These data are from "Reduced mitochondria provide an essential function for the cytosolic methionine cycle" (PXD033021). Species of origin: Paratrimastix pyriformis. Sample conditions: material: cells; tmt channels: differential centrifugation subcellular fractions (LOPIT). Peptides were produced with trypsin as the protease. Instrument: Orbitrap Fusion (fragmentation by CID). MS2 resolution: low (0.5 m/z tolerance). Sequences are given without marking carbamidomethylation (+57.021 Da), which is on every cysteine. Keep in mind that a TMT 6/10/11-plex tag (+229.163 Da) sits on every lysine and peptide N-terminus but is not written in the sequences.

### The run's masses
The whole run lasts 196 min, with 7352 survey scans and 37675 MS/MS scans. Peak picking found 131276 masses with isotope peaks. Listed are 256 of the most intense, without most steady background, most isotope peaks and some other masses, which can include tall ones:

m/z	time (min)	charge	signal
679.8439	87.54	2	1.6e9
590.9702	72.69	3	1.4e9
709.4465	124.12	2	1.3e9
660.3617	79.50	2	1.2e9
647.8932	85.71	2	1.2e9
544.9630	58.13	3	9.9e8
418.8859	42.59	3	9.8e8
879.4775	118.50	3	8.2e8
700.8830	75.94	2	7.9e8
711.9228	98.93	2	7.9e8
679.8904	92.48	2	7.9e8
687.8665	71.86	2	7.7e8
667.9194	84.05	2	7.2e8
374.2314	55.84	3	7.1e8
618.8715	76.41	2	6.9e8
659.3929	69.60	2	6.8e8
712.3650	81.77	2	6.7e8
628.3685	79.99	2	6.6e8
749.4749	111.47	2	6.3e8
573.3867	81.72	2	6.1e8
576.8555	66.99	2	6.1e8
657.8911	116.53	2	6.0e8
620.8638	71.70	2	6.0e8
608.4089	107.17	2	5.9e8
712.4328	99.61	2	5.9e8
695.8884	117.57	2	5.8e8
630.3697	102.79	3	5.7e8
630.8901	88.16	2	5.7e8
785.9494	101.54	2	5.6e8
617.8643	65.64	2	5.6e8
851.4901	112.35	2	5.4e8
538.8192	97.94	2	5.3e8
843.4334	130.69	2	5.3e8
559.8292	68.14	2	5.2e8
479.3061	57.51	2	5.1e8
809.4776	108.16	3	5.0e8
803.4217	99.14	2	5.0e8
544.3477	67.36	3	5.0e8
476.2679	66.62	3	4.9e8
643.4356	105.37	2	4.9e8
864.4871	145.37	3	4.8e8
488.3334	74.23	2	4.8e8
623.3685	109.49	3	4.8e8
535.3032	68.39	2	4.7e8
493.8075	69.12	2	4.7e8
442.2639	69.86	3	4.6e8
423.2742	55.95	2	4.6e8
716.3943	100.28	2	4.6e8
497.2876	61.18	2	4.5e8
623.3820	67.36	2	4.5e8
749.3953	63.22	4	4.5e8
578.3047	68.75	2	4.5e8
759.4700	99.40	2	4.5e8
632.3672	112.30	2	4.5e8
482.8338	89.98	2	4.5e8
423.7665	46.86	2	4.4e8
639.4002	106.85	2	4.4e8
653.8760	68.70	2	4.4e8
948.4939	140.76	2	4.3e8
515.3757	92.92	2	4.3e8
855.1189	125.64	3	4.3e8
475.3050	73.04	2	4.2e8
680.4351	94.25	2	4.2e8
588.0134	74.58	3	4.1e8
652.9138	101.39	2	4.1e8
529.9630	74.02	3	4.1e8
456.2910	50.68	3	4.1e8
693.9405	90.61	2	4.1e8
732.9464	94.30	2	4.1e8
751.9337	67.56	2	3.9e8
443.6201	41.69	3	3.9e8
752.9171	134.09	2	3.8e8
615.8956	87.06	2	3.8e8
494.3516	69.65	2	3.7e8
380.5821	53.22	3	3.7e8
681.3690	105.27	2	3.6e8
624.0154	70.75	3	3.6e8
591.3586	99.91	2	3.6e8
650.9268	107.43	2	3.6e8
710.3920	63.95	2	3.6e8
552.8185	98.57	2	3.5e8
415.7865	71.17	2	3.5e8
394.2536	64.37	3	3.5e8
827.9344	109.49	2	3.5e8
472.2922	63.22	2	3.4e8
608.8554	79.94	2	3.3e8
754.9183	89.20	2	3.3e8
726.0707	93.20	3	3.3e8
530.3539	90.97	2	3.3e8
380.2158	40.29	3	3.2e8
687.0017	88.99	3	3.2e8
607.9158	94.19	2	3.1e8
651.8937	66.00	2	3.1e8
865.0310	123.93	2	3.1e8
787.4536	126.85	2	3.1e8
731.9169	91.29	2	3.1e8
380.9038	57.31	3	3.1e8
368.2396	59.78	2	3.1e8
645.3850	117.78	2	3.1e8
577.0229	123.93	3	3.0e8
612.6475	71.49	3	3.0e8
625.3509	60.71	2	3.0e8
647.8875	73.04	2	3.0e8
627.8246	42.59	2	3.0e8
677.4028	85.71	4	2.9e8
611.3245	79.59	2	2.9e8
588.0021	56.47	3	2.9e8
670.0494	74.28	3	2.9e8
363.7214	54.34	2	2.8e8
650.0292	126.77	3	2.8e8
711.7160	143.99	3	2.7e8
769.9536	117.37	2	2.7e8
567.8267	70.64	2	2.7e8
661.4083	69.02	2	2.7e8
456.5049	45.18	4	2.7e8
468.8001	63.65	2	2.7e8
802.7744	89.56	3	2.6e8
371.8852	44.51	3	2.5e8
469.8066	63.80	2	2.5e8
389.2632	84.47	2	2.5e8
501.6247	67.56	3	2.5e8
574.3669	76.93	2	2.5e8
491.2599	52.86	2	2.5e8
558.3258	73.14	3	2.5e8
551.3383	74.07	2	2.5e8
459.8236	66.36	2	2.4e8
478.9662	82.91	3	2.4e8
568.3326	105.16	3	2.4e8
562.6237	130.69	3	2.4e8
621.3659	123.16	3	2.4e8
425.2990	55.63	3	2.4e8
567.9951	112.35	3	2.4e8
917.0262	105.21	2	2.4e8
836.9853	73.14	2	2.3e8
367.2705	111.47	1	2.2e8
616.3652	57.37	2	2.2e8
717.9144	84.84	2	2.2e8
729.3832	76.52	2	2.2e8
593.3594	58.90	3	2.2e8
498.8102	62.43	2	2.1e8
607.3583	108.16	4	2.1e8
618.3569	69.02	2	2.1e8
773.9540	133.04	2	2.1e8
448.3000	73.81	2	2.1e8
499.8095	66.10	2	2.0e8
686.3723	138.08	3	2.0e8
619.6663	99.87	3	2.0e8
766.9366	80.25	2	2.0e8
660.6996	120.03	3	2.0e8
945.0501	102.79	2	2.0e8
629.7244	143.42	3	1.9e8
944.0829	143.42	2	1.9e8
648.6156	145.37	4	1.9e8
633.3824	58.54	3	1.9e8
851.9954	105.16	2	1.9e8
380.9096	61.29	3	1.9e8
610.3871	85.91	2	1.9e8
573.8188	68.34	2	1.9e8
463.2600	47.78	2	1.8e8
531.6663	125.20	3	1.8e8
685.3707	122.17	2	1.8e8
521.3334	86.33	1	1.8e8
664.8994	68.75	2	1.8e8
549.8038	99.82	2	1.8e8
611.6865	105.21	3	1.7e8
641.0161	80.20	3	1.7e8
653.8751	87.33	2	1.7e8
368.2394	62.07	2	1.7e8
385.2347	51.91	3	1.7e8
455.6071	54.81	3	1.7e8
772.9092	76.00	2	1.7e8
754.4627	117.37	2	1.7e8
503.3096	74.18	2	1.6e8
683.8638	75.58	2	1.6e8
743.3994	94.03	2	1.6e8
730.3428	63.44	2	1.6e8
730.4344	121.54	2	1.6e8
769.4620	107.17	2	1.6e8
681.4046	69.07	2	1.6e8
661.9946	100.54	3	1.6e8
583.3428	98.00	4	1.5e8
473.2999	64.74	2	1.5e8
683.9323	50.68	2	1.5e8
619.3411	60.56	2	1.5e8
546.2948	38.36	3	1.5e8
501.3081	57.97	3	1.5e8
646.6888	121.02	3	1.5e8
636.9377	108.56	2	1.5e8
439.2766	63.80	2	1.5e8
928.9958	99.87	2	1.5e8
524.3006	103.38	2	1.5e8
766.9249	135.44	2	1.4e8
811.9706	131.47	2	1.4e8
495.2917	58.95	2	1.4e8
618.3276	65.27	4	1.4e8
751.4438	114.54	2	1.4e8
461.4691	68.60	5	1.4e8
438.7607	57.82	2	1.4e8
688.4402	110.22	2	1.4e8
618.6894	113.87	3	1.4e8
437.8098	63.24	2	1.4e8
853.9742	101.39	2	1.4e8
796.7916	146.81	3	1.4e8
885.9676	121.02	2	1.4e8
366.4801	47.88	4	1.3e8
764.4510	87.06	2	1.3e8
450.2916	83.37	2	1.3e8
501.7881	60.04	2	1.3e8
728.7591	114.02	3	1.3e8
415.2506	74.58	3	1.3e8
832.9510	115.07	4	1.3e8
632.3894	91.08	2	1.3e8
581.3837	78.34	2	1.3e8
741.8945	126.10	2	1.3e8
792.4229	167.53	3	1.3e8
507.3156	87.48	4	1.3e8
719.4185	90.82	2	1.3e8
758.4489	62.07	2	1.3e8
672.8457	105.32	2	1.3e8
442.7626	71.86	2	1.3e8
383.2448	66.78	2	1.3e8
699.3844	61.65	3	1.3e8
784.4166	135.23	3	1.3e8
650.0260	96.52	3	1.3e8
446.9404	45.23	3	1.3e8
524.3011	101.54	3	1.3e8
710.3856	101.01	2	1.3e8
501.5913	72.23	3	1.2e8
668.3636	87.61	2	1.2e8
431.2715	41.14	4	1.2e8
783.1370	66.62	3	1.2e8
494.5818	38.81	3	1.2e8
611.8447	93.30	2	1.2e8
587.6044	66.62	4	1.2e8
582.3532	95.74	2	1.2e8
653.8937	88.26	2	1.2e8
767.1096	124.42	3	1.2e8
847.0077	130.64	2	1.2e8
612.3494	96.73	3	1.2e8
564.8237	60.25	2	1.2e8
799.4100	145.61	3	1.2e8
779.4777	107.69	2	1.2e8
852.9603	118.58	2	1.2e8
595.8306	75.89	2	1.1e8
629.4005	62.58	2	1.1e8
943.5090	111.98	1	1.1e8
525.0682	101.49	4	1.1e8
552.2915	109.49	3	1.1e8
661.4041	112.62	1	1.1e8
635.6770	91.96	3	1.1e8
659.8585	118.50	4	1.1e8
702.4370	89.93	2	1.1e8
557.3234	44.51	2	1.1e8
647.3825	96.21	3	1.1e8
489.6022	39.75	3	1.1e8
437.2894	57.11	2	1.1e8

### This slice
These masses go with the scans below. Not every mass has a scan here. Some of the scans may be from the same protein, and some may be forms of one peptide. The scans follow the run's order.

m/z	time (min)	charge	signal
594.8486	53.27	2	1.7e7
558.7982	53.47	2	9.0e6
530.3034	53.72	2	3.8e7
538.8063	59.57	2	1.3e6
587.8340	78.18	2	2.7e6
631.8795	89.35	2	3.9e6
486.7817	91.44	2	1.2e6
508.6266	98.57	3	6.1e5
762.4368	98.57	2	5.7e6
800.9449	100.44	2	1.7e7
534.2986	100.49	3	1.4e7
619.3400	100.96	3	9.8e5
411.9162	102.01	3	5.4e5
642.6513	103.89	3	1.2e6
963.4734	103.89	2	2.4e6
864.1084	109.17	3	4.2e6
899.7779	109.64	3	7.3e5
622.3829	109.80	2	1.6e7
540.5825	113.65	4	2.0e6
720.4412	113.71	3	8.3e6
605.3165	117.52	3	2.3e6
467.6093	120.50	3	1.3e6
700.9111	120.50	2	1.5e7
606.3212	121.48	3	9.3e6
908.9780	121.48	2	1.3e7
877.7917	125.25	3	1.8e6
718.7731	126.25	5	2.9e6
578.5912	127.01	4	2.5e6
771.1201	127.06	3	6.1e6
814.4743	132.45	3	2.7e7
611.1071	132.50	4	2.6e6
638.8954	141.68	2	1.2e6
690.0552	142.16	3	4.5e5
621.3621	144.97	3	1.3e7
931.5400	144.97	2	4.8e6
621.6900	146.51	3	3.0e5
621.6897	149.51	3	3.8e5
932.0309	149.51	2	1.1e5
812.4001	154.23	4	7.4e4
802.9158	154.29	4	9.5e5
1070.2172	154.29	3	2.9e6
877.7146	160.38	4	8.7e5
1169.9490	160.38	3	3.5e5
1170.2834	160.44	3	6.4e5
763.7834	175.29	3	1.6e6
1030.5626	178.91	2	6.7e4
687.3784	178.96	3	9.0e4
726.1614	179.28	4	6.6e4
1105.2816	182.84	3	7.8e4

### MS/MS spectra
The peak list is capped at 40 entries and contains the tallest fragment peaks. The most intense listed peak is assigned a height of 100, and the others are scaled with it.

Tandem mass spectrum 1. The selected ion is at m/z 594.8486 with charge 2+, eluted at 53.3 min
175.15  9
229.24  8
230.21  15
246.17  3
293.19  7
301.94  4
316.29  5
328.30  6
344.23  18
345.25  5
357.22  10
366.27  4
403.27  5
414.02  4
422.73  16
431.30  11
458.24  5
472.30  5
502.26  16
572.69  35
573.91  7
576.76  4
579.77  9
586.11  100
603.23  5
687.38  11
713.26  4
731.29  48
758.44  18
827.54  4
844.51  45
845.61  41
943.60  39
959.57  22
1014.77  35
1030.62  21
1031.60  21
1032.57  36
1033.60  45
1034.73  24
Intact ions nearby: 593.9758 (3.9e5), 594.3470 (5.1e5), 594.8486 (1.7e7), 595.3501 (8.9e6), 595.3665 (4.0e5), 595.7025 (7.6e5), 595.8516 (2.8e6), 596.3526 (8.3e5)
Match: NSATQLVAR
Reliability: 0.99
Alternative assignments: -
Ion assignments: {"586.11": "p-H2O++", "731.29": "b5", "844.51": "b6", "943.60": "b7", "1014.77": "b8", "344.23": "b1", "758.44": "y7", "502.26": "b3", "431.30": "b2", "687.38": "y6", "175.15": "y1", "229.24": "y2-NH3", "328.30": "y3-NH3", "603.23": "b4", "403.27": "a2", "458.24": "y4", "316.29": "a1", "345.25": "y3", "713.26": "b5-H2O", "246.17": "y2"}

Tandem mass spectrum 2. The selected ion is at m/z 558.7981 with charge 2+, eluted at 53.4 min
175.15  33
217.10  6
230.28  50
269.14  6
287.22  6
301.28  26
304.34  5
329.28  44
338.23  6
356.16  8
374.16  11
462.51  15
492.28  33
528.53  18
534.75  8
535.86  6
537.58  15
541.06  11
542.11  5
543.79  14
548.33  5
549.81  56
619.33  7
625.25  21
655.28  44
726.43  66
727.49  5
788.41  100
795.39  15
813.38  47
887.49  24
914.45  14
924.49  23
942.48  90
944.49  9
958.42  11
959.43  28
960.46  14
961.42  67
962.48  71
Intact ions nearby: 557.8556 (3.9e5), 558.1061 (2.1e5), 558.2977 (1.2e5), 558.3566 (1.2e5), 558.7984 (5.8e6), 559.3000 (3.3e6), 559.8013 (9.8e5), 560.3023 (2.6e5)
Match: VYYASER
Reliability: 0.99
Alternative assignments: -
Ion assignments: {"788.41": "y6", "942.48": "b6", "726.43": "b4", "549.81": "p-H2O++", "813.38": "b5", "655.28": "b3", "329.28": "b1", "175.15": "y1", "492.28": "b2", "301.28": "a1", "924.49": "b6-H2O", "625.25": "y5", "795.39": "b5-H2O", "374.16": "y3-NH3", "287.22": "y2-NH3", "727.49": "b4 iso1"}

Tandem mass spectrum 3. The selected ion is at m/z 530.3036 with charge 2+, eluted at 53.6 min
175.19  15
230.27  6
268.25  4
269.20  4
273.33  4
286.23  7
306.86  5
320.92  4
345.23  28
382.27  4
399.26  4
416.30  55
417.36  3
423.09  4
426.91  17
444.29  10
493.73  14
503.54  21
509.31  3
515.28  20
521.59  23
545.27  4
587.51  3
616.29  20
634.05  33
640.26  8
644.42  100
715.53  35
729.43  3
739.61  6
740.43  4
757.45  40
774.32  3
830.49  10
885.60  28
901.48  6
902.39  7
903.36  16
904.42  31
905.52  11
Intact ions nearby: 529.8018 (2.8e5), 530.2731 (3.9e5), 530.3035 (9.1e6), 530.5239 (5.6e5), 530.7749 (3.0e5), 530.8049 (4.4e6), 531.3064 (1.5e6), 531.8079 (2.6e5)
Match: DVAEIQR
Reliability: 0.99
Alternative assignments: -
Ion assignments: {"644.42": "b4", "416.30": "y3 or a2", "757.45": "b5", "715.53": "y6", "885.60": "b6", "345.23": "b1", "521.59": "p-H2O++", "616.29": "y5", "515.28": "b3", "175.19": "y1", "444.29": "b2", "286.23": "y2-NH3", "545.27": "y4", "273.33": "y4++", "399.26": "y3-NH3", "729.43": "a5"}

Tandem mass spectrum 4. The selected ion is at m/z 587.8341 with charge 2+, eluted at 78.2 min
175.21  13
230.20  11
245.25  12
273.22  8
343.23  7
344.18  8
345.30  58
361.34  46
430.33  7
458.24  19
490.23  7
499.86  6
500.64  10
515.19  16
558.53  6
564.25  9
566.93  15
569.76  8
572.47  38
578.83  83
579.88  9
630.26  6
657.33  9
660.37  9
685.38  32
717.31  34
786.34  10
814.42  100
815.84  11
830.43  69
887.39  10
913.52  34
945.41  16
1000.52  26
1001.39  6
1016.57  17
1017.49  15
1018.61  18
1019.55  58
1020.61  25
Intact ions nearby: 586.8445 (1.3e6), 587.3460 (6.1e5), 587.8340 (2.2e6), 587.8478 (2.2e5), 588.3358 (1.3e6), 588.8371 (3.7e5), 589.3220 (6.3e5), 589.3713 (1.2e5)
Match: DLGGIEVSR
Reliability: 0.99
Alternative assignments: -
Ion assignments: {"814.42": "b6", "578.83": "p-H2O++", "830.43": "y8", "345.30": "b1", "361.34": "y3", "572.47": "b4", "913.52": "b7", "717.31": "y7", "685.38": "b5", "1000.52": "b8", "458.24": "b2", "515.19": "b3", "175.21": "y1", "660.37": "y6", "344.18": "y3-NH3", "343.23": "y3-H2O", "490.23": "y4", "430.33": "a2", "1001.39": "b8 iso1"}

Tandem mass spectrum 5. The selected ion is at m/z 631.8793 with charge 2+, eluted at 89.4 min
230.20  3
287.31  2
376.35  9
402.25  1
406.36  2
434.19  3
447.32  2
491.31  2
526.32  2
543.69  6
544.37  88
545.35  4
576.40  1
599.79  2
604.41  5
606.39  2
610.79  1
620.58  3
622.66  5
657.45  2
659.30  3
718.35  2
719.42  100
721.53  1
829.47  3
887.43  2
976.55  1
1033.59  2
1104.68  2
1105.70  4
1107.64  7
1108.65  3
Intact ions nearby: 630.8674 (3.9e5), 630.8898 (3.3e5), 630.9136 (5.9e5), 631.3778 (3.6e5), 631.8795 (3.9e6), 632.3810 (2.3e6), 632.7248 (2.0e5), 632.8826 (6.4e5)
Match: GFGLDPAK
Reliability: 0.99
Alternative assignments: -
Ion assignments: {"719.42": "b5", "544.37": "y3", "376.35": "y1", "604.41": "b4", "545.35": "y3 iso1", "829.47": "y6", "659.30": "y4", "434.19": "b2", "887.43": "b7", "491.31": "b3", "526.32": "y3-H2O", "447.32": "y2"}

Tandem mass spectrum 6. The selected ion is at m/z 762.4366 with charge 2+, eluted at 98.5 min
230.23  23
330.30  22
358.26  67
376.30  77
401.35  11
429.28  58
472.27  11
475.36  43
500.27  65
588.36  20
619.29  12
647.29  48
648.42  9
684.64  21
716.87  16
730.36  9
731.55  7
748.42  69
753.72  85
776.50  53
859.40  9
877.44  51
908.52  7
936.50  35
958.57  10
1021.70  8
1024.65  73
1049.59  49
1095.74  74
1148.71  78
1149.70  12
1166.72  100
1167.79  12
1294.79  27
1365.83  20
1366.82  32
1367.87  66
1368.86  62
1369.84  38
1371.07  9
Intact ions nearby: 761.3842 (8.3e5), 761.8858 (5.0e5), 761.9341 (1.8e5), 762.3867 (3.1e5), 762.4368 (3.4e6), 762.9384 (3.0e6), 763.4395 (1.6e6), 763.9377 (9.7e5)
Match: QAAFECLVK
Reliability: 0.99
Alternative assignments: -
Ion assignments: {"1166.72": "y8", "753.72": "p-H2O++", "1148.71": "b8", "376.30": "y1", "1095.74": "y7", "1024.65": "y6", "748.42": "y4", "358.26": "b1", "500.27": "b3", "429.28": "b2", "776.50": "b5", "877.44": "y5", "1049.59": "b7", "647.29": "b4", "475.36": "y2", "936.50": "b6", "330.30": "a1", "588.36": "y3", "1149.70": "b8 iso1", "1167.79": "y8 iso1", "401.35": "a2", "472.27": "a3", "648.42": "b4 iso1", "908.52": "a6"}

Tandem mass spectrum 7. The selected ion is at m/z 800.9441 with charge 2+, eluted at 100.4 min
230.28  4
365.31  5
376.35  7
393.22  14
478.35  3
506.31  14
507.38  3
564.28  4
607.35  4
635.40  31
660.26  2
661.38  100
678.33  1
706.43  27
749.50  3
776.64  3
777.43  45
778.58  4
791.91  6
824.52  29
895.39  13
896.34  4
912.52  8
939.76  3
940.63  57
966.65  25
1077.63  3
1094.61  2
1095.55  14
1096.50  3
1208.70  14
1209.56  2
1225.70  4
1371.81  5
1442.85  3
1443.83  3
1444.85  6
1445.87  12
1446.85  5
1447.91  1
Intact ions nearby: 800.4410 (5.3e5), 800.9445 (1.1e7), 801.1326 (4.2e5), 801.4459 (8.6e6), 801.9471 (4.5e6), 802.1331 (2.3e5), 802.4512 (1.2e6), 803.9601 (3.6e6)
Match: YLEAAYPGMK
Reliability: 0.99
Alternative assignments: -
Ion assignments: {"661.38": "y4", "940.63": "b6", "777.43": "b5", "635.40": "b3", "824.52": "y5", "706.43": "b4", "966.65": "y7", "1095.55": "y8", "393.22": "b1", "1208.70": "y9", "506.31": "b2", "895.39": "y6", "912.52": "a6", "376.35": "y1", "791.91": "p-H2O++", "365.31": "a1", "896.34": "y6 iso1", "1225.70": "b9", "778.58": "b5 iso1", "564.28": "y3", "607.35": "a3", "507.38": "y2", "749.50": "a5", "1096.50": "y8 iso1", "478.35": "a2", "1077.63": "y8-H2O", "1094.61": "b8", "1209.56": "y9 iso1"}

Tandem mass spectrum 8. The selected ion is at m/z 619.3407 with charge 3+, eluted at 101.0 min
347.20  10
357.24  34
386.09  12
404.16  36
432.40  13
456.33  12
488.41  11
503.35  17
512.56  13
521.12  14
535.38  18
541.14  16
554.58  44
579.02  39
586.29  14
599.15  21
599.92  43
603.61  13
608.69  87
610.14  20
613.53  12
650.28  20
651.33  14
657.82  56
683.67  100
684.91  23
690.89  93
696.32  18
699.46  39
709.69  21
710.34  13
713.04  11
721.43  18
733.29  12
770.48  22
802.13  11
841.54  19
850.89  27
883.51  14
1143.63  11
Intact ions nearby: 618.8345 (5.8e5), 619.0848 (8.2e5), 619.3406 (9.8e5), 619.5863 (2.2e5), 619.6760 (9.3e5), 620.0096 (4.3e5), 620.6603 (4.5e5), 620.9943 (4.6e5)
Match: NLEIALMEPGRPMR
Reliability: 0.90
Alternative assignments: -
Ion assignments: {"579.02": "y10++", "699.46": "b4", "770.48": "b5", "841.54": "b13++", "696.32": "y6-NH3", "586.29": "b3", "883.51": "b6", "613.53": "p-H2O+++", "386.09": "y3-NH3 or b5++", "1143.63": "b8"}

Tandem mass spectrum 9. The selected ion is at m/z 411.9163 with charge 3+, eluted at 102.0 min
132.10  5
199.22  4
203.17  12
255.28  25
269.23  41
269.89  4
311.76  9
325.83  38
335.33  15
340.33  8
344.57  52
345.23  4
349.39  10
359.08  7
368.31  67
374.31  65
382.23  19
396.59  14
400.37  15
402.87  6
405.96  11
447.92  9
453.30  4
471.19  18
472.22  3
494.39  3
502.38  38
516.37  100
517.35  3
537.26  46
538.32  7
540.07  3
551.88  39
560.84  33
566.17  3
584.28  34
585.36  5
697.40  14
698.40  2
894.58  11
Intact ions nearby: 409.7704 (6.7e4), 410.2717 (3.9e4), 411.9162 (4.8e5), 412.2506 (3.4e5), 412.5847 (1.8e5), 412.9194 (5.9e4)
Match: IGHLLMHAL
Reliability: 0.99
Alternative assignments: -
Ion assignments: {"516.37": "b7++", "368.31": "b8+++", "344.57": "b7+++", "537.26": "b3", "269.23": "b3++", "551.88": "b8++", "325.83": "b4++", "584.28": "y5", "382.23": "b5++ or b2-H2O", "471.19": "y4", "400.37": "b2", "697.40": "y6", "203.17": "y2", "894.58": "b6", "405.96": "p-H2O+++", "349.39": "y6++", "447.92": "b6++", "340.33": "y3", "538.32": "b3 iso1", "132.10": "y1", "585.36": "y5 iso1", "472.22": "y4 iso1", "698.40": "y6 iso1"}

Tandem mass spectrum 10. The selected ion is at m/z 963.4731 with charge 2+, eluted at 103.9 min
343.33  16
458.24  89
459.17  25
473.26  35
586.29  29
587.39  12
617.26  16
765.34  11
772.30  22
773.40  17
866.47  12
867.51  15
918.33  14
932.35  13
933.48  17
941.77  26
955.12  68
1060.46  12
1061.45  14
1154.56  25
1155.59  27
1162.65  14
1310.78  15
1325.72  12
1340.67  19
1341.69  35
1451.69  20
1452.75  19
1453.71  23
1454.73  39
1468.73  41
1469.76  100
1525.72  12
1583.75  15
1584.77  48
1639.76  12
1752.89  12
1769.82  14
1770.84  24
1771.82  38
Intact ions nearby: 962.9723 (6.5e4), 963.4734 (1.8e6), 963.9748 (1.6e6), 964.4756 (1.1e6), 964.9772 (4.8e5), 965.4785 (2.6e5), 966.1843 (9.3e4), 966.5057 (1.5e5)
Match: IDQWCQTYEANIR
Reliability: 0.99
Alternative assignments: -
Ion assignments: {"458.24": "b2", "1468.73": "y11", "473.26": "y4", "586.29": "b3", "1154.56": "y9", "459.17": "b2 iso1", "1453.71": "b9", "772.30": "b4", "1451.69": "y11-NH3", "1452.75": "y11-NH3 iso1", "1340.67": "y10", "343.33": "b1", "1583.75": "y12", "932.35": "b5", "866.47": "y7", "1060.46": "b6", "587.39": "b3 iso1", "765.34": "y6"}

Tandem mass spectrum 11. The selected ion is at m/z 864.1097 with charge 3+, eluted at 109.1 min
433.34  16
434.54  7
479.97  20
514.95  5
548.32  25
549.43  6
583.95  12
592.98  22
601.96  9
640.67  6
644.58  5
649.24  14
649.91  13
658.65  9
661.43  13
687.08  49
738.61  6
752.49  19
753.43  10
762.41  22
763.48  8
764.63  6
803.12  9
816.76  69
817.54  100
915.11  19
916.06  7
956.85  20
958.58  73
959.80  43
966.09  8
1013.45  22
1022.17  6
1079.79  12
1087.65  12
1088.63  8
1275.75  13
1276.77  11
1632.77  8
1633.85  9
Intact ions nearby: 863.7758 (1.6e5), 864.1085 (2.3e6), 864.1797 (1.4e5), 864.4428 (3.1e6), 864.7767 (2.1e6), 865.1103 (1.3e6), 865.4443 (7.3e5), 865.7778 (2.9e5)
Match: CHLIDCSSIGMEPVTIDGK
Reliability: 0.99
Alternative assignments: -
Ion assignments: {"958.58": "y7", "816.76": "b12++", "687.08": "b10++", "548.32": "y3", "592.98": "b8-H2O++", "762.41": "y5", "1013.45": "b16-H2O++ or b16-NH3++", "479.97": "y7++", "752.49": "b11++", "915.11": "b14++", "433.34": "y2", "649.24": "b9-H2O++", "1275.75": "y10", "661.43": "y4", "1079.79": "b17++", "1087.65": "y8", "1276.77": "y10 iso1", "601.96": "b8++", "658.65": "b9++", "1633.85": "b12 iso1", "1088.63": "y8 iso1", "763.48": "y5 iso1", "1632.77": "b12", "549.43": "y3 iso1", "1022.17": "b16++", "738.61": "y12++", "514.95": "b6++"}

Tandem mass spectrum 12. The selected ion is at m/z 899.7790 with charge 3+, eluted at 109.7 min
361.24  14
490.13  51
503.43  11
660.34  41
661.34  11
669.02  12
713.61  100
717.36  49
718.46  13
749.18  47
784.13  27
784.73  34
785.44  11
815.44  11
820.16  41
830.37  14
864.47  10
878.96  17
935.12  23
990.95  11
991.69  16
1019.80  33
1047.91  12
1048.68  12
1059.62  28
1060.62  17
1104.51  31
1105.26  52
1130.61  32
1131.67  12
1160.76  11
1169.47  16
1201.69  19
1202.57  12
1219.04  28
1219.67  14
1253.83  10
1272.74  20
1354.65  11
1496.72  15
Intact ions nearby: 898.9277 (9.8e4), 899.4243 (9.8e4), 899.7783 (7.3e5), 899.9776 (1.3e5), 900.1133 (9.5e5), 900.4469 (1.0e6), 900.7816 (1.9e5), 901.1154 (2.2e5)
Against scan 4, this peptide measures about 1522.66 Da heavier. Shared peaks include that scan's y3, y4, y6, y7 and y8.
Match: LCPTNYM[+15.9949]TQAAAANDLGGIEVSR
Reliability: 0.99
Alternative assignments: -
Ion assignments: {"713.61": "b10++", "490.13": "y4", "717.36": "y7", "749.18": "b11++", "820.16": "b13++", "660.34": "y6", "784.73": "b12++", "1019.80": "b17++", "1130.61": "y11", "1104.51": "b19++", "1219.04": "b21++", "1059.62": "y10", "1272.74": "y13", "1201.69": "y12", "1060.62": "y10 iso1", "1496.72": "b11", "830.37": "y8", "361.24": "y3", "718.46": "y7 iso1", "1047.91": "b18++", "1131.67": "y11 iso1", "1202.57": "y12 iso1", "815.44": "b5", "661.34": "y6 iso1", "1354.65": "b9", "990.95": "b16++", "503.43": "b2"}

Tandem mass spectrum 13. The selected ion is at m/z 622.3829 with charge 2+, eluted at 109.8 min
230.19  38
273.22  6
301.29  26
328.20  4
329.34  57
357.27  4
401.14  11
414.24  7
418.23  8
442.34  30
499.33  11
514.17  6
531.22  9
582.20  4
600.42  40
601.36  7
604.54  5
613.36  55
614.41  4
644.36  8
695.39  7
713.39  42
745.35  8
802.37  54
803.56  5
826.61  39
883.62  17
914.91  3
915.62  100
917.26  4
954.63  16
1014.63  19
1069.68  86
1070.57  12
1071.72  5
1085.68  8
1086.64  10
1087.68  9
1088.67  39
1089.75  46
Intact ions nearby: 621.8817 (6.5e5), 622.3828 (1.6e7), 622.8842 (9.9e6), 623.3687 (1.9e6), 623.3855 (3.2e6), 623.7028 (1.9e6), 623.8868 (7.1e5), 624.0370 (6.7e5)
Match: VIGTLLGADR
Reliability: 0.99
Alternative assignments: -
Ion assignments: {"915.62": "y9", "1069.68": "b9", "329.34": "b1", "613.36": "p-H2O++", "802.37": "y8", "713.39": "b5", "600.42": "b4", "826.61": "b6", "442.34": "b2", "301.29": "a1", "883.62": "b7", "954.63": "b8", "1070.57": "b9 iso1", "401.14": "y4-NH3", "499.33": "b3", "531.22": "y5", "418.23": "y4", "745.35": "y7", "644.36": "y6", "601.36": "b4 iso1", "414.24": "a2", "695.39": "b5-H2O", "273.22": "y2-NH3", "803.56": "y8 iso1"}

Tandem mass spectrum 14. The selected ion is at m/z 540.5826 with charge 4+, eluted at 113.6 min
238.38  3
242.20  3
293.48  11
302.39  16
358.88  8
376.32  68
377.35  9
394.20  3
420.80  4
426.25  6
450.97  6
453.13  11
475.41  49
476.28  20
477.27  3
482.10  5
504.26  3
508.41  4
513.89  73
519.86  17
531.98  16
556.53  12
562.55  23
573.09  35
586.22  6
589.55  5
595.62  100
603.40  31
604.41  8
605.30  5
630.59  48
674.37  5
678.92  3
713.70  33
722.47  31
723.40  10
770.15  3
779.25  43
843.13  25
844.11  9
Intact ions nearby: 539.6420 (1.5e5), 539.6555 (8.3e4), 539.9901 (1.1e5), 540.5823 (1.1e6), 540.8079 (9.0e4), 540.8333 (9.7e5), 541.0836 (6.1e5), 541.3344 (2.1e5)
Match: MLEALKDPSLQVK
Reliability: 0.99
Alternative assignments: -
Ion assignments: {"376.32": "y1", "475.41": "y2", "630.59": "b7++", "779.25": "y10++ or b10++", "573.09": "b6++", "713.70": "b9-H2O++", "603.40": "y3 or b3", "722.47": "b9++", "843.13": "b11++", "476.28": "y2 iso1", "519.86": "y10+++", "302.39": "y3++ or b3++", "377.35": "y1 iso1", "358.88": "y4++", "450.97": "y6++", "674.37": "b4", "508.41": "y7++", "678.92": "b8++"}

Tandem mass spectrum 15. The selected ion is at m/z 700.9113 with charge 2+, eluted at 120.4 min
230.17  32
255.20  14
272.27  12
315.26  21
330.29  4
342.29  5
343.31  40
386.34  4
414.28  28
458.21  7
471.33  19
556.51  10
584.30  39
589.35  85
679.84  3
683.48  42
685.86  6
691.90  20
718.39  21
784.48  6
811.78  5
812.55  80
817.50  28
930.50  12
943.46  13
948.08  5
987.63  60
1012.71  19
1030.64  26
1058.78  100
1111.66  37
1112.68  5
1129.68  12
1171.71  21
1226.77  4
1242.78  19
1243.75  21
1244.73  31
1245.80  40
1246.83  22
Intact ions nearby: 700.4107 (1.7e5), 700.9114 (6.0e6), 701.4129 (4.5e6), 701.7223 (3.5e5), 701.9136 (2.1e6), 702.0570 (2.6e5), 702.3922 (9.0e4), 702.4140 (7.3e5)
Match: LAGLVEMSVPR
Reliability: 0.99
Alternative assignments: -
Ion assignments: {"1058.78": "y10", "589.35": "y5", "812.55": "b6", "987.63": "y9", "683.48": "b5", "343.31": "b1", "584.30": "b4", "1111.66": "b9-H2O", "414.28": "b2", "817.50": "y7", "1030.64": "b8", "315.26": "a1", "718.39": "y6", "691.90": "p-H2O++", "471.33": "b3", "1012.71": "b8-H2O", "255.20": "y2-NH3", "943.46": "b7", "1129.68": "b9", "930.50": "y8", "272.27": "y2", "556.51": "a4", "458.21": "y4", "784.48": "a6", "1226.77": "b10", "386.34": "a2"}

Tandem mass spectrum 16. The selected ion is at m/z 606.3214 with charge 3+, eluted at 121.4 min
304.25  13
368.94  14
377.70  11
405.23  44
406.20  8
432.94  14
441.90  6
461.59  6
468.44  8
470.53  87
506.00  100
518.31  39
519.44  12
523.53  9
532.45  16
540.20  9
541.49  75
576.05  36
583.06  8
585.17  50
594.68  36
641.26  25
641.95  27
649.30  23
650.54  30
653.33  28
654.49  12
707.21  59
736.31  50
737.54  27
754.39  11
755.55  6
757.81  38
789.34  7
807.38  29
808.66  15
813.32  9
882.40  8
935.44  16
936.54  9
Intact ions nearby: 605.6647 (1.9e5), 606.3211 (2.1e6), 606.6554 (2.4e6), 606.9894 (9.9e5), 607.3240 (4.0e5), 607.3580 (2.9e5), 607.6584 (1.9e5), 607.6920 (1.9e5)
Match: FYITQGAASMLTER
Reliability: 0.99
Alternative assignments: -
Ion assignments: {"506.00": "b7++", "541.49": "b8++", "707.21": "b11++", "736.31": "y6", "585.17": "b9++", "405.23": "y3", "518.31": "y4", "757.81": "b12++", "576.05": "b9-H2O++", "650.54": "b10++", "807.38": "y7", "653.33": "b3", "649.30": "y5", "532.45": "y10++ or b8-H2O++", "935.44": "y9", "304.25": "y2", "519.44": "y4 iso1", "654.49": "b3 iso1", "754.39": "b4", "936.54": "y9 iso1", "540.20": "b2", "406.20": "y3 iso1", "468.44": "y9++", "882.40": "b5", "583.06": "y11++", "789.34": "y7-H2O", "441.90": "b5++", "755.55": "b4 iso1"}

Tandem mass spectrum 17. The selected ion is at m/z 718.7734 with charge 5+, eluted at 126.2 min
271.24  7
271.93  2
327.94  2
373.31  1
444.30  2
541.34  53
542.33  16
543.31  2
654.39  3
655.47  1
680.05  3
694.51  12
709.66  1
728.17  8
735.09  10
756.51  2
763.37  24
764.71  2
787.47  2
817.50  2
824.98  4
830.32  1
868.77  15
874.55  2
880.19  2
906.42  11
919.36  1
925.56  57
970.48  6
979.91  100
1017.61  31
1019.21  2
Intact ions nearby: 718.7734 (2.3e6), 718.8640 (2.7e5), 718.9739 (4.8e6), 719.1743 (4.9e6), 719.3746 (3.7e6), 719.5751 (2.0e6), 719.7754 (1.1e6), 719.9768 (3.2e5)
Match: GVESINEATFLHTEPHHDDIMLGYLPAVVR
Reliability: 0.90
Alternative assignments: -
Ion assignments: {"979.91": "b24+++", "925.56": "b23+++", "541.34": "y5", "1017.61": "b25+++", "542.33": "y5 iso1", "868.77": "y15++ or b21+++", "906.42": "b22+++", "728.17": "y19-H2O+++", "271.24": "y5++", "970.48": "y9-NH3", "824.98": "b20+++", "654.39": "y6", "444.30": "y4", "874.55": "y8", "817.50": "y7", "655.47": "y6 iso1"}

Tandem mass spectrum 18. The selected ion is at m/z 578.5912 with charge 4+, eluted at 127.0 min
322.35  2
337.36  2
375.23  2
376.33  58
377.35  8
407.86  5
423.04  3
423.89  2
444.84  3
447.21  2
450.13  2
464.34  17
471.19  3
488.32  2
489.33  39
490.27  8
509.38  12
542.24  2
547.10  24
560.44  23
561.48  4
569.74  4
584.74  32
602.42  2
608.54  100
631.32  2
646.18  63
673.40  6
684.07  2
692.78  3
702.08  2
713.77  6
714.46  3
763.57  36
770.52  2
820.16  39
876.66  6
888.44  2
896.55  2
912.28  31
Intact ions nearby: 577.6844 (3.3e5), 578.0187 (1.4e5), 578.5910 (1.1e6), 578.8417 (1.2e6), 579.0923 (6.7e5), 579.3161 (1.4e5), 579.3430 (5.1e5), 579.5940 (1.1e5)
Match: HYVANLPTDDAVLLALK
Reliability: 0.99
Alternative assignments: -
Ion assignments: {"376.33": "y1", "820.16": "b13++", "489.33": "y2", "763.57": "b12++", "912.28": "b15++", "560.44": "y3", "464.34": "b6++", "490.27": "y2 iso1", "377.35": "y1 iso1", "876.66": "b14++", "673.40": "y4", "561.48": "y3 iso1"}

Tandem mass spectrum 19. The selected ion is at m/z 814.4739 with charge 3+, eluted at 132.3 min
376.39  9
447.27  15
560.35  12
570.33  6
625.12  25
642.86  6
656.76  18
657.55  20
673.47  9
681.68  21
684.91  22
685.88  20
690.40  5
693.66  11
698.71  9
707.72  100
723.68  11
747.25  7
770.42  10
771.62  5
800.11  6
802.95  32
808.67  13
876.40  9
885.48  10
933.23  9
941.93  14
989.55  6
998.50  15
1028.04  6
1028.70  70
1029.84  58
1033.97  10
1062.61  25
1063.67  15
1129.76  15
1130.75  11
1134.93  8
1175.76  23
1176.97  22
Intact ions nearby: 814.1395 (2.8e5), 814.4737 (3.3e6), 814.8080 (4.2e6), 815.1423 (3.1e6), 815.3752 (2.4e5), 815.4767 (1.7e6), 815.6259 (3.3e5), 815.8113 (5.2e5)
Match: NLITVYELHTPEELLAK
Reliability: 0.99
Alternative assignments: -
Ion assignments: {"707.72": "b10++", "1028.70": "y7", "1029.84": "y7 iso1", "802.95": "y5", "1062.61": "b7", "625.12": "y9-H2O++ or y14+++", "1175.76": "b8", "681.68": "y10-H2O++", "1063.67": "b7 iso1", "1129.76": "y8", "998.50": "b15++", "447.27": "y2", "941.93": "b14++", "808.67": "p-H2O+++", "560.35": "y3", "1130.75": "y8 iso1", "770.42": "b5", "1033.97": "b16++", "673.47": "y4", "376.39": "y1", "698.71": "b10-H2O++", "570.33": "b3", "771.62": "b5 iso1", "690.40": "y10++"}

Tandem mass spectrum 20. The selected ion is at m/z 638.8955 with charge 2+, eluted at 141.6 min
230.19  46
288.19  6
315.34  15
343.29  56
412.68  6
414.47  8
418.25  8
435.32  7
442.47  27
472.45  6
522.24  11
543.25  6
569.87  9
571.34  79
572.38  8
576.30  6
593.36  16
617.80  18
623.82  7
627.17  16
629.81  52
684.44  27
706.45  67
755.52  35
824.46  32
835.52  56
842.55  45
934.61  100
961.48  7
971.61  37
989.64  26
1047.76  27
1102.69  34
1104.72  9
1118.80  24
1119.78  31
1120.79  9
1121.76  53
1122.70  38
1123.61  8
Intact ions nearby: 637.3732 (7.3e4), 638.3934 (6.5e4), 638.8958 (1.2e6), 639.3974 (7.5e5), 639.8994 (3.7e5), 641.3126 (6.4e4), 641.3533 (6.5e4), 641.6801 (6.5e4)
Match: LVEVATFLR
Reliability: 0.98
Alternative assignments: -
Ion assignments: {"934.61": "y8", "571.34": "b3", "706.45": "y6", "343.29": "b1", "835.52": "y7", "629.81": "p-H2O++", "842.55": "b6", "971.61": "b7-H2O", "1102.69": "b8", "442.47": "b2", "989.64": "b7", "315.34": "a1", "572.38": "b3 iso1", "418.25": "y3-NH3 or y7++", "414.47": "a2", "435.32": "y3", "288.19": "y2"}

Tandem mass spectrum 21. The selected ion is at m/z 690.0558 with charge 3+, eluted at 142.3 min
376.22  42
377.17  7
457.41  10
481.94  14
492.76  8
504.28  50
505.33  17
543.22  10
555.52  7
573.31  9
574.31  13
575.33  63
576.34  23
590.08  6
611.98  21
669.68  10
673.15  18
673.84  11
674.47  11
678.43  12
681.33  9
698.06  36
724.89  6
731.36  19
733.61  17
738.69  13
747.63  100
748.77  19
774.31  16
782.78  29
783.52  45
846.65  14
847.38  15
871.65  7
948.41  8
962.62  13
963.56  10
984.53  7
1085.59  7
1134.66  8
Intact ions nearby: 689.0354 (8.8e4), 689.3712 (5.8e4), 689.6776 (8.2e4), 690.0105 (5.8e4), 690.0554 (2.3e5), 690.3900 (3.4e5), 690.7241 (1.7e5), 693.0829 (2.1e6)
Match: unidentified

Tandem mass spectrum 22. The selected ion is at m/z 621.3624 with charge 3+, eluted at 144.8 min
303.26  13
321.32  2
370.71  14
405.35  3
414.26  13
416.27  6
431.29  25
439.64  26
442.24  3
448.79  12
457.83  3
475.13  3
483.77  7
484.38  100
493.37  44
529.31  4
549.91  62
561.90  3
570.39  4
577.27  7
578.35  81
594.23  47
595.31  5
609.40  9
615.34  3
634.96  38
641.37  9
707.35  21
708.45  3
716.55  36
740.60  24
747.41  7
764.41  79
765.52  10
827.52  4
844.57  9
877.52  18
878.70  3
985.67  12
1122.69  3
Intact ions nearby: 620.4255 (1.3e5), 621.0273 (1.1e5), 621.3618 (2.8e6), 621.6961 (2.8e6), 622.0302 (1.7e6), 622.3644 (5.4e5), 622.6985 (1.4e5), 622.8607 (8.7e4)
Match: VLQAVSSALGLYQQR
Reliability: 0.99
Alternative assignments: -
Ion assignments: {"484.38": "b8-H2O++", "578.35": "b10++", "764.41": "y6", "549.91": "b9++", "594.23": "y4", "493.37": "b8++", "634.96": "b11++", "716.55": "b12++", "439.64": "y7++", "431.29": "y3", "740.60": "b5", "707.35": "y5", "877.52": "y7", "370.71": "b5++", "303.26": "y2", "448.79": "b7-H2O++", "985.67": "b8", "765.52": "y6 iso1", "641.37": "b4", "844.57": "b14++", "577.27": "y4-NH3", "747.41": "y6-NH3", "595.31": "y4 iso1", "827.52": "b6", "570.39": "b3", "457.83": "b7++", "442.24": "b2", "878.70": "y7 iso1", "561.90": "y10++", "1122.69": "y10", "708.45": "y5 iso1"}

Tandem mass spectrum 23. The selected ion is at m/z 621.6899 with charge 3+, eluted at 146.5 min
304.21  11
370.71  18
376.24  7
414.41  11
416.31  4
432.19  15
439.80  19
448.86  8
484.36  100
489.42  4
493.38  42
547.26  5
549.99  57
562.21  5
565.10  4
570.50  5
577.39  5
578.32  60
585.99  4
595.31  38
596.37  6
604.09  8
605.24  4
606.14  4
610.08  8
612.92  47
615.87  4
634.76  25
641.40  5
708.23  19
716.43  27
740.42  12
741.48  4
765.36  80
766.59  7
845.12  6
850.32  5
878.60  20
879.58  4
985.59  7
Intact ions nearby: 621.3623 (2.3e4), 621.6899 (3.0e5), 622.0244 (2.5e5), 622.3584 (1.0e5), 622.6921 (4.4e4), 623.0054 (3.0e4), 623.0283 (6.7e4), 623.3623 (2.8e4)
Relative to scan 22, this peptide measures about 0.98 Da heavier. Recurring here: that scan's b8, b8++, b9++, b10++, b11++, b12++, y7++ and y10++.
Match: VLQAVSSALGLYQQ[+0.9840]R
Reliability: 0.70
Alternative assignments: VLQAVSSALGLYQ[+0.9840]QR, probability 0.25
Ion assignments under the best match: {"484.36": "b8-H2O++", "765.36": "y6", "578.32": "b10++", "549.99": "b9++", "493.38": "b8++", "595.31": "y4", "716.43": "b12++", "634.76": "b11++", "878.60": "y7", "439.80": "y7++", "708.23": "y5", "370.71": "b5++", "432.19": "y3", "740.42": "b5", "414.41": "a2 or b6++", "304.21": "y2", "448.86": "b7-H2O++", "985.59": "b8", "596.37": "y4 iso1", "845.12": "b14++", "562.21": "y10++", "570.50": "b3", "641.40": "b4", "879.58": "y7 iso1", "741.48": "b5 iso1"}

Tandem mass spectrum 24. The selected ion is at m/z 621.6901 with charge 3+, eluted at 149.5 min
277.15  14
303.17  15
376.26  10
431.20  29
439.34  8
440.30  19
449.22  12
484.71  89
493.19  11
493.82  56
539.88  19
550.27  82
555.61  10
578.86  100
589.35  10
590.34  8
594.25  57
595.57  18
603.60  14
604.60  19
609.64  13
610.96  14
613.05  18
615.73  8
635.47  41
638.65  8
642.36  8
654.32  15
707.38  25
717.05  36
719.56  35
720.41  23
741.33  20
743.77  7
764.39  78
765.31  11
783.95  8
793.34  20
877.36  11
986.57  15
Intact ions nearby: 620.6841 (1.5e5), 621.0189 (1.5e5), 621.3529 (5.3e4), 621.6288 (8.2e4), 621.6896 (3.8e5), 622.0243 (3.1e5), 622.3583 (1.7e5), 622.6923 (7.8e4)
Relative to scan 22, the neutral mass is about 0.98 Da heavier. Shared peaks include scan 22's b9++, y2, y3, y4, y5, y6, y7 and y7++.
Match: VLQ[+0.9840]AVSSALGLYQQR
Reliability: 0.95
Alternative assignments: -
Ion assignments: {"578.86": "b10++", "484.71": "b8-H2O++", "550.27": "b9++", "764.39": "y6", "594.25": "y4", "493.82": "b8++", "635.47": "b11++", "717.05": "b12++", "431.20": "y3", "707.38": "y5", "741.33": "b5", "303.17": "y2", "986.57": "b8", "449.22": "b7-H2O++", "765.31": "y6 iso1", "877.36": "y7", "615.73": "p-H2O+++", "642.36": "b4", "439.34": "y7++", "638.65": "y12-NH3++"}

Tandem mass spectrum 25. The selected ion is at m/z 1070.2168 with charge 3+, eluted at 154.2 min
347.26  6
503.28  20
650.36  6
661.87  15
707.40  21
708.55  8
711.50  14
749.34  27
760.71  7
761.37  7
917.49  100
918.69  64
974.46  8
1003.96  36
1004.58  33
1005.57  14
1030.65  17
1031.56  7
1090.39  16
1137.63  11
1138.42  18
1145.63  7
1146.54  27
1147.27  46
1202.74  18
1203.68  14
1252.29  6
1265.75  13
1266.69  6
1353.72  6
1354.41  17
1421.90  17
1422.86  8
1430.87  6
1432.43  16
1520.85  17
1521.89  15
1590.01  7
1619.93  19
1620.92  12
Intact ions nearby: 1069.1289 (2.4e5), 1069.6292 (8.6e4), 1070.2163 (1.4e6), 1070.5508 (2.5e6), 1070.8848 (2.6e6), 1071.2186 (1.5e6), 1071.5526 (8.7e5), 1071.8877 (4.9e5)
Match: MTEGTPQYQGVVVCNLGDLPLGFGVTAR
Reliability: 0.99
Alternative assignments: -
Ion assignments: {"917.49": "y9", "1003.96": "b16++", "749.34": "b5", "1146.54": "b19++", "707.40": "y7", "503.28": "y5", "1619.93": "b13", "1202.74": "y12", "1520.85": "b12", "1030.65": "y10", "1421.90": "b11", "1090.39": "b18++", "1521.89": "b12 iso1", "661.87": "b10++", "711.50": "b11++", "1203.68": "y12 iso1", "1265.75": "b9", "1620.92": "b13 iso1", "1137.63": "b8", "708.55": "y7 iso1", "1422.86": "b11 iso1", "974.46": "b7", "1145.63": "y11", "1031.56": "y10 iso1", "1590.01": "y15", "347.26": "y3", "650.36": "y6", "1353.72": "b23++", "1266.69": "b9 iso1"}

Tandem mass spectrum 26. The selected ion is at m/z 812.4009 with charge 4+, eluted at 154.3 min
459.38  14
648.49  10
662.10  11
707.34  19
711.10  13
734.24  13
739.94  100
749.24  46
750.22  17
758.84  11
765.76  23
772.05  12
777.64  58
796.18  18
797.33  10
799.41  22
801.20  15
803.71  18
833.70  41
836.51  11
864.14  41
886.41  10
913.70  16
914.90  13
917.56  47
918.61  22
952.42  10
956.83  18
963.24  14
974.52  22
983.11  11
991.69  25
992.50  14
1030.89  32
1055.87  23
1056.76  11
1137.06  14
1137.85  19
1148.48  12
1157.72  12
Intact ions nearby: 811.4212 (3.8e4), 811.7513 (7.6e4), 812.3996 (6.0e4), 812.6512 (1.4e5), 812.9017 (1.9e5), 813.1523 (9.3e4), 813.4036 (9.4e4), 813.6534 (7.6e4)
Match: MTEGTPQYQGVVVCNLGDLPLGFGVTAR, carrying a calcium ion in place of two protons (+37.947 Da) at an undetermined site
Reliability: 0.40
Alternative assignments: -
Ion assignments: {"917.56": "y9", "749.24": "b5", "864.14": "y16++", "1030.89": "y10", "991.69": "y19++", "1055.87": "y20++", "918.61": "y9 iso1", "974.52": "b7", "707.34": "y7", "750.22": "b5 iso1", "913.70": "y17++", "1137.06": "y21++", "459.38": "y9++", "963.24": "y18++", "648.49": "b4"}

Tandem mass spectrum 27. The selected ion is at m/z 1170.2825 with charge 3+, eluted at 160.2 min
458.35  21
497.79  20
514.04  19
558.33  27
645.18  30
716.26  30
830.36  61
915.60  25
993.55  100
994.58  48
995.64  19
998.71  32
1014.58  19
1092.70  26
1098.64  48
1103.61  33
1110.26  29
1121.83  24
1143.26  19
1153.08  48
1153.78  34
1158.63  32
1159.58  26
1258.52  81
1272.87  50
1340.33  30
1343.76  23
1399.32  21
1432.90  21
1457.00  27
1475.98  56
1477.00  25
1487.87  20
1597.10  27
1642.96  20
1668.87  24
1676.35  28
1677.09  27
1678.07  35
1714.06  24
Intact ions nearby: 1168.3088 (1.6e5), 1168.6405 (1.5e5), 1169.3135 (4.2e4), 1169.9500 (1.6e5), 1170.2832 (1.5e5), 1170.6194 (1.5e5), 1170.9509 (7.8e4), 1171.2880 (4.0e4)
Match: SAEQANYPMFLLSLAGELANNEKPSQAR with an M+1 precursor
Reliability: 0.85
Alternative assignments: -
Ion assignments: {"993.55": "b7", "1258.52": "y21++", "830.36": "b6", "1475.98": "b23++", "1272.87": "y9", "994.58": "b7 iso1", "1158.63": "y8", "716.26": "b5", "645.18": "b4", "1457.00": "y11", "558.33": "y5", "1159.58": "y8 iso1", "915.60": "y6", "1714.06": "y14", "1343.76": "y10", "458.35": "y6++", "1642.96": "y13"}

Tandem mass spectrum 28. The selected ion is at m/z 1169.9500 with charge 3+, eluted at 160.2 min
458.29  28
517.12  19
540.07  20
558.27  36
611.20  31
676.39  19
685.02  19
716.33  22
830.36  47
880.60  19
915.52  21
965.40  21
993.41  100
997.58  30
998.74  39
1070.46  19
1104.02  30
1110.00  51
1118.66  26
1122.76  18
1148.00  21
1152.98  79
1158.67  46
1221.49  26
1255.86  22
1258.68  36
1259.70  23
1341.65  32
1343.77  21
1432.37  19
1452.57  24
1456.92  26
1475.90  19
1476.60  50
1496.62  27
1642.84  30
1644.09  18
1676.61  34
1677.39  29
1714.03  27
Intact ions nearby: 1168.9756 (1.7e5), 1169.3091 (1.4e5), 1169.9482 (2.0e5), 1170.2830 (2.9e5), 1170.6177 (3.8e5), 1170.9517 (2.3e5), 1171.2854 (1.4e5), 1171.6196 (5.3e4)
Match: SAEQANYPMFLLSLAGELANNEKPSQAR
Reliability: 0.99
Alternative assignments: -
Ion assignments: {"993.41": "b7", "830.36": "b6", "1158.67": "y8", "558.27": "y5", "1642.84": "y13", "458.29": "y6++", "1496.62": "y25++", "1714.03": "y14", "1118.66": "b19++", "1456.92": "y11", "1221.49": "b9", "716.33": "b5", "915.52": "y6", "1343.77": "y10", "965.40": "a7", "685.02": "b10++", "676.39": "y17+++", "517.12": "b3", "1475.90": "b23++", "1070.46": "y18++", "1432.37": "y24++"}

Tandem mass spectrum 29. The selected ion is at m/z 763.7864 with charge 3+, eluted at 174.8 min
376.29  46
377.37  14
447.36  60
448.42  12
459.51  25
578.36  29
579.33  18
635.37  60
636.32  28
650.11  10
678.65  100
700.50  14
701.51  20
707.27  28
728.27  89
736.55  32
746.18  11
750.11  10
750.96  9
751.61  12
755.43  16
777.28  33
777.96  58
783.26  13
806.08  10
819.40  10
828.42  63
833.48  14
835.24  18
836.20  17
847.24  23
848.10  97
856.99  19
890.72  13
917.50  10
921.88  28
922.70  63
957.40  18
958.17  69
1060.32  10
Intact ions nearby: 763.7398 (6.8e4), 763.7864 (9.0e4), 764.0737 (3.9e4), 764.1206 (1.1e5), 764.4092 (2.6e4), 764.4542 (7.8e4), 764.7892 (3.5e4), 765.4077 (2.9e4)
Match: LAAFSNPILQAVVTGMAK
Reliability: 0.90
Alternative assignments: -
Ion assignments: {"678.65": "b11++", "728.27": "b12++", "828.42": "b14++", "447.36": "y2", "635.37": "y4", "777.96": "b13++", "376.29": "y1", "736.55": "y5", "578.36": "y3", "636.32": "y4 iso1", "701.51": "b5-H2O", "856.99": "b15++", "957.40": "b17++", "377.37": "y1 iso1", "833.48": "b6", "448.42": "y2 iso1", "917.50": "y7-NH3"}

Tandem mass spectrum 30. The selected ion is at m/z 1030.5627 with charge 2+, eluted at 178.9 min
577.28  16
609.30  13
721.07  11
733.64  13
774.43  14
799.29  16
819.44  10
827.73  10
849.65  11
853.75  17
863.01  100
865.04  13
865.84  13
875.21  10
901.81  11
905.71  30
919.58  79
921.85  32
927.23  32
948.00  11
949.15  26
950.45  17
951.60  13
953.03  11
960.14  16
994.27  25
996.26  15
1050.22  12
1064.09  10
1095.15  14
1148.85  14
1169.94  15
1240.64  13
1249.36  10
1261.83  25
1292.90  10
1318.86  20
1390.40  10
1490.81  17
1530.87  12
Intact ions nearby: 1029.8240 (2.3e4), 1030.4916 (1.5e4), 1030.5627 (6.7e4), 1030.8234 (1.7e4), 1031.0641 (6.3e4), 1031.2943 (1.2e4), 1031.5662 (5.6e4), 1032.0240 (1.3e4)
Match: LGGIGFFLGGIGPDGHIGF
Reliability: 0.99
Alternative assignments: -
Ion assignments: {"863.01": "b16++", "919.58": "b17++", "921.85": "b7", "1261.83": "b11", "1318.86": "b12", "1490.81": "y15", "799.29": "y8", "1148.85": "b10", "774.43": "b6", "609.30": "b5-H2O", "1530.87": "b14"}

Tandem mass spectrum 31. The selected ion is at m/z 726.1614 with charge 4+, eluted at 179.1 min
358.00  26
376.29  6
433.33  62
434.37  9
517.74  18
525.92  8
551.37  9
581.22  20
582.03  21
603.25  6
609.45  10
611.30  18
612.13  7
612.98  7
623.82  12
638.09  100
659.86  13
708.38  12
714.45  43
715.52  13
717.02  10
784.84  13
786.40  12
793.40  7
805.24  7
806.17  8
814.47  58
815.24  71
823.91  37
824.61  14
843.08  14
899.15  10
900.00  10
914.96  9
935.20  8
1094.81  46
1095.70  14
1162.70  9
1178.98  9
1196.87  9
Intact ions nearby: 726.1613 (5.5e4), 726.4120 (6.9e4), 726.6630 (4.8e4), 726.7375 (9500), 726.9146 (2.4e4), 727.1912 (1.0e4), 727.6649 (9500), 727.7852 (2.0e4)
Match: SMYPPVEQIPTIVLENFPALGK
Reliability: 0.90
Alternative assignments: -
Ion assignments: {"638.09": "b9++", "433.33": "y2", "814.47": "y13++", "1094.81": "b17++", "714.45": "y5", "358.00": "y5++", "611.30": "b3", "843.08": "b13++", "708.38": "b4", "900.00": "b14++", "609.45": "y9++", "434.37": "y2 iso1", "1178.98": "b19++", "935.20": "y15++", "793.40": "b12++", "805.24": "b5", "612.13": "b3 iso1", "376.29": "y1"}

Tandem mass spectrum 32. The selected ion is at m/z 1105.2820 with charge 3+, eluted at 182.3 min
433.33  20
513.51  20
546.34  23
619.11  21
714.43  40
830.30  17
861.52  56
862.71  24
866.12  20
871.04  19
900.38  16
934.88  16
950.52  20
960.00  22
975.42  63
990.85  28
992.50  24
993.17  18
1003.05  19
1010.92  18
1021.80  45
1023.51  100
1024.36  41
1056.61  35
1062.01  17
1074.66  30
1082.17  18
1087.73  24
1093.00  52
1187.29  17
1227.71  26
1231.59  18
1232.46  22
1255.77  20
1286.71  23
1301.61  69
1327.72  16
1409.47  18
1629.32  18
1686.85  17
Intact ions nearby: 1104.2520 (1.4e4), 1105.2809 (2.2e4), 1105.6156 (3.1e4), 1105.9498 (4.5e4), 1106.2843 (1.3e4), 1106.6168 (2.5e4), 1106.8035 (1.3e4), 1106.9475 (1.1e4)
Relative to scan 31, the neutral mass is about 412.21 Da heavier. The peaks in common include scan 31's y2, y5 and y15++. Moved by the same mass: that scan's b3 to 1023.51 (b8 here).
Match: ALGGNSMYPPVEQIPTIVLENFPALGK
Reliability: 0.90
Alternative assignments: -
Ion assignments: {"1023.51": "b8", "975.42": "y7", "861.52": "y6", "1024.36": "b8 iso1", "714.43": "y5", "1227.71": "y20++", "862.71": "y6 iso1", "546.34": "y3", "433.33": "y2", "871.04": "y14++", "1686.85": "b14", "934.88": "y15++", "1327.72": "y22-H2O++"}

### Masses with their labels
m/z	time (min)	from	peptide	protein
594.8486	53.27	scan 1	NSATQLVAR	Importin subunit beta-1 (A0ABQ8USY4)
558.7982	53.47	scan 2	VYYASER	60S ribosome subunit biogenesis protein NIP7 homolog (A0ABQ8UL82)
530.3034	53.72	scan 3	DVAEIQR	Glucosamine-6-phosphate deaminase (A0ABQ8UHG3)
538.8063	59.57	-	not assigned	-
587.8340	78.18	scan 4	DLGGIEVSR	Glucosamine-6-phosphate deaminase (A0ABQ8UHG3)
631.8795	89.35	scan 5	GFGLDPAK	Glucosamine-6-phosphate deaminase (A0ABQ8UHG3)
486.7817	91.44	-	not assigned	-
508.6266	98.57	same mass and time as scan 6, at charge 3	QAAFECLVK	Importin subunit beta-1 (A0ABQ8USY4)
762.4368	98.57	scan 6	QAAFECLVK	Importin subunit beta-1 (A0ABQ8USY4)
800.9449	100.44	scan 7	YLEAAYPGMK	Glucosamine-6-phosphate deaminase (A0ABQ8UHG3)
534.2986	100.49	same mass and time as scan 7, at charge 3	YLEAAYPGMK	Glucosamine-6-phosphate deaminase (A0ABQ8UHG3)
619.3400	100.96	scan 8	NLEIALMEPGRPMR	Proteasome subunit alpha type (A0ABQ8UFB7)
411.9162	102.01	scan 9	IGHLLMHAL	Eukaryotic translation initiation factor 3 subunit F (A0ABQ8UM62)
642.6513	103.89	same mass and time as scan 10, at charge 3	IDQWCQTYEANIR	Glucosamine-6-phosphate deaminase (A0ABQ8UHG3)
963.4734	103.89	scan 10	IDQWCQTYEANIR	Glucosamine-6-phosphate deaminase (A0ABQ8UHG3)
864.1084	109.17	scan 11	CHLIDCSSIGMEPVTIDGK	Glucosamine-6-phosphate deaminase (A0ABQ8UHG3)
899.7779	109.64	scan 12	LCPTNYM[+15.9949]TQAAAANDLGGIEVSR	Glucosamine-6-phosphate deaminase (A0ABQ8UHG3)
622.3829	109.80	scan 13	VIGTLLGADR	Eukaryotic translation initiation factor 3 subunit F (A0ABQ8UM62)
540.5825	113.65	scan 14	MLEALKDPSLQVK	Importin subunit beta-1 (A0ABQ8USY4)
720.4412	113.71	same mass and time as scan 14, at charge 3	MLEALKDPSLQVK	Importin subunit beta-1 (A0ABQ8USY4)
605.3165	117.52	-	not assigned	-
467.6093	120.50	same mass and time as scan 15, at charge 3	LAGLVEMSVPR	Importin subunit beta-1 (A0ABQ8USY4)
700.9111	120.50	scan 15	LAGLVEMSVPR	Importin subunit beta-1 (A0ABQ8USY4)
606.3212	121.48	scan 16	FYITQGAASMLTER	Glucosamine-6-phosphate deaminase (A0ABQ8UHG3)
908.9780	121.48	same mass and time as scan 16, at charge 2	FYITQGAASMLTER	Glucosamine-6-phosphate deaminase (A0ABQ8UHG3)
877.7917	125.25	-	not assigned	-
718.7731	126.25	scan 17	GVESINEATFLHTEPHHDDIMLGYLPAVVR	Glucosamine-6-phosphate deaminase (A0ABQ8UHG3)
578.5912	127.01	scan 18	HYVANLPTDDAVLLALK	Proteasome subunit alpha type (A0ABQ8UFB7)
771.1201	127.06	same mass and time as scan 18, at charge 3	HYVANLPTDDAVLLALK	Proteasome subunit alpha type (A0ABQ8UFB7)
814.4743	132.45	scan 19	NLITVYELHTPEELLAK	Glucosamine-6-phosphate deaminase (A0ABQ8UHG3)
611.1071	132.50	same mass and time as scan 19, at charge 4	NLITVYELHTPEELLAK	Glucosamine-6-phosphate deaminase (A0ABQ8UHG3)
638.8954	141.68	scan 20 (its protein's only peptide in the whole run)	LVEVATFLR	cGMP-dependent kinase 9-1 (A0ABQ8UIA7) (rests on one peptide)
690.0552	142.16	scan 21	not assigned	-
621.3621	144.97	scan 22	VLQAVSSALGLYQQR	Glucosamine-6-phosphate deaminase (A0ABQ8UHG3)
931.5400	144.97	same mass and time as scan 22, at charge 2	VLQAVSSALGLYQQR	Glucosamine-6-phosphate deaminase (A0ABQ8UHG3)
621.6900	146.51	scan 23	VLQAVSSALGLYQQ[+0.9840]R (site uncertain)	Glucosamine-6-phosphate deaminase (A0ABQ8UHG3)
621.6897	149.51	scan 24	VLQ[+0.9840]AVSSALGLYQQR	Glucosamine-6-phosphate deaminase (A0ABQ8UHG3)
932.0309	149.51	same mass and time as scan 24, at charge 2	VLQ[+0.9840]AVSSALGLYQQR	Glucosamine-6-phosphate deaminase (A0ABQ8UHG3)
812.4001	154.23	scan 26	MTEGTPQYQGVVVCNLGDLPLGFGVTAR, carrying a calcium ion in place of two protons (+37.947 Da) at an undetermined site (only a guess)	60S ribosome subunit biogenesis protein NIP7 homolog (A0ABQ8UL82), if the peptide is right
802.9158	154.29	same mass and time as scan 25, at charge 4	MTEGTPQYQGVVVCNLGDLPLGFGVTAR	60S ribosome subunit biogenesis protein NIP7 homolog (A0ABQ8UL82)
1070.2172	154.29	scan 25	MTEGTPQYQGVVVCNLGDLPLGFGVTAR	60S ribosome subunit biogenesis protein NIP7 homolog (A0ABQ8UL82)
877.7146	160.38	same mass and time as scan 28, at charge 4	SAEQANYPMFLLSLAGELANNEKPSQAR	Importin subunit beta-1 (A0ABQ8USY4)
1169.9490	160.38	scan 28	SAEQANYPMFLLSLAGELANNEKPSQAR	Importin subunit beta-1 (A0ABQ8USY4)
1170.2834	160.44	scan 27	SAEQANYPMFLLSLAGELANNEKPSQAR with an M+1 precursor	Importin subunit beta-1 (A0ABQ8USY4)
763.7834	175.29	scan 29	LAAFSNPILQAVVTGMAK	Importin subunit beta-1 (A0ABQ8USY4)
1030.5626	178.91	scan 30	LGGIGFFLGGIGPDGHIGF	Glucosamine-6-phosphate deaminase (A0ABQ8UHG3)
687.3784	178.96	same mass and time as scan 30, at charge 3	LGGIGFFLGGIGPDGHIGF	Glucosamine-6-phosphate deaminase (A0ABQ8UHG3)
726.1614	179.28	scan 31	SMYPPVEQIPTIVLENFPALGK	Glucosamine-6-phosphate deaminase (A0ABQ8UHG3)
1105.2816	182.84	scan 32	ALGGNSMYPPVEQIPTIVLENFPALGK	Glucosamine-6-phosphate deaminase (A0ABQ8UHG3)

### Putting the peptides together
- Scans 1, 6, 14, 15, 27, 28 and 29: 6 peptides of Importin subunit beta-1 (PAPYR_1451, A0ABQ8USY4). These scans cover residues 26-53, 108-116, 165-182, 233-241 and 404-427 of its 856 residues.
- Scans 2 and 25: 2 peptides of 60S ribosome subunit biogenesis protein NIP7 homolog (PAPYR_4302, A0ABQ8UL82). These scans cover residues 44-50 and 121-148 of its 180 residues. Scan 26 may belong here too.
- Scans 3, 4, 5, 7, 10, 11, 12, 16, 17, 19, 22, 23, 24, 30, 31 and 32: 14 peptides of Glucosamine-6-phosphate deaminase (PAPYR_5649, A0ABQ8UHG3). These scans cover residues 11-37, 133-159, 198-210, 212-230, 243-265, 324-337, 411-440, 563-579, 586-602 and 681-695 of its 822 residues.
- Scans 8 and 18: 2 peptides of Proteasome subunit alpha type (PAPYR_8417, A0ABQ8UFB7). These scans cover residues 176-192 and 204-217 of its 276 residues.
- Scans 9 and 13: 2 peptides of Eukaryotic translation initiation factor 3 subunit F (PAPYR_5136, A0ABQ8UM62). These scans cover residues 524-533 and 714-722 of its 767 residues.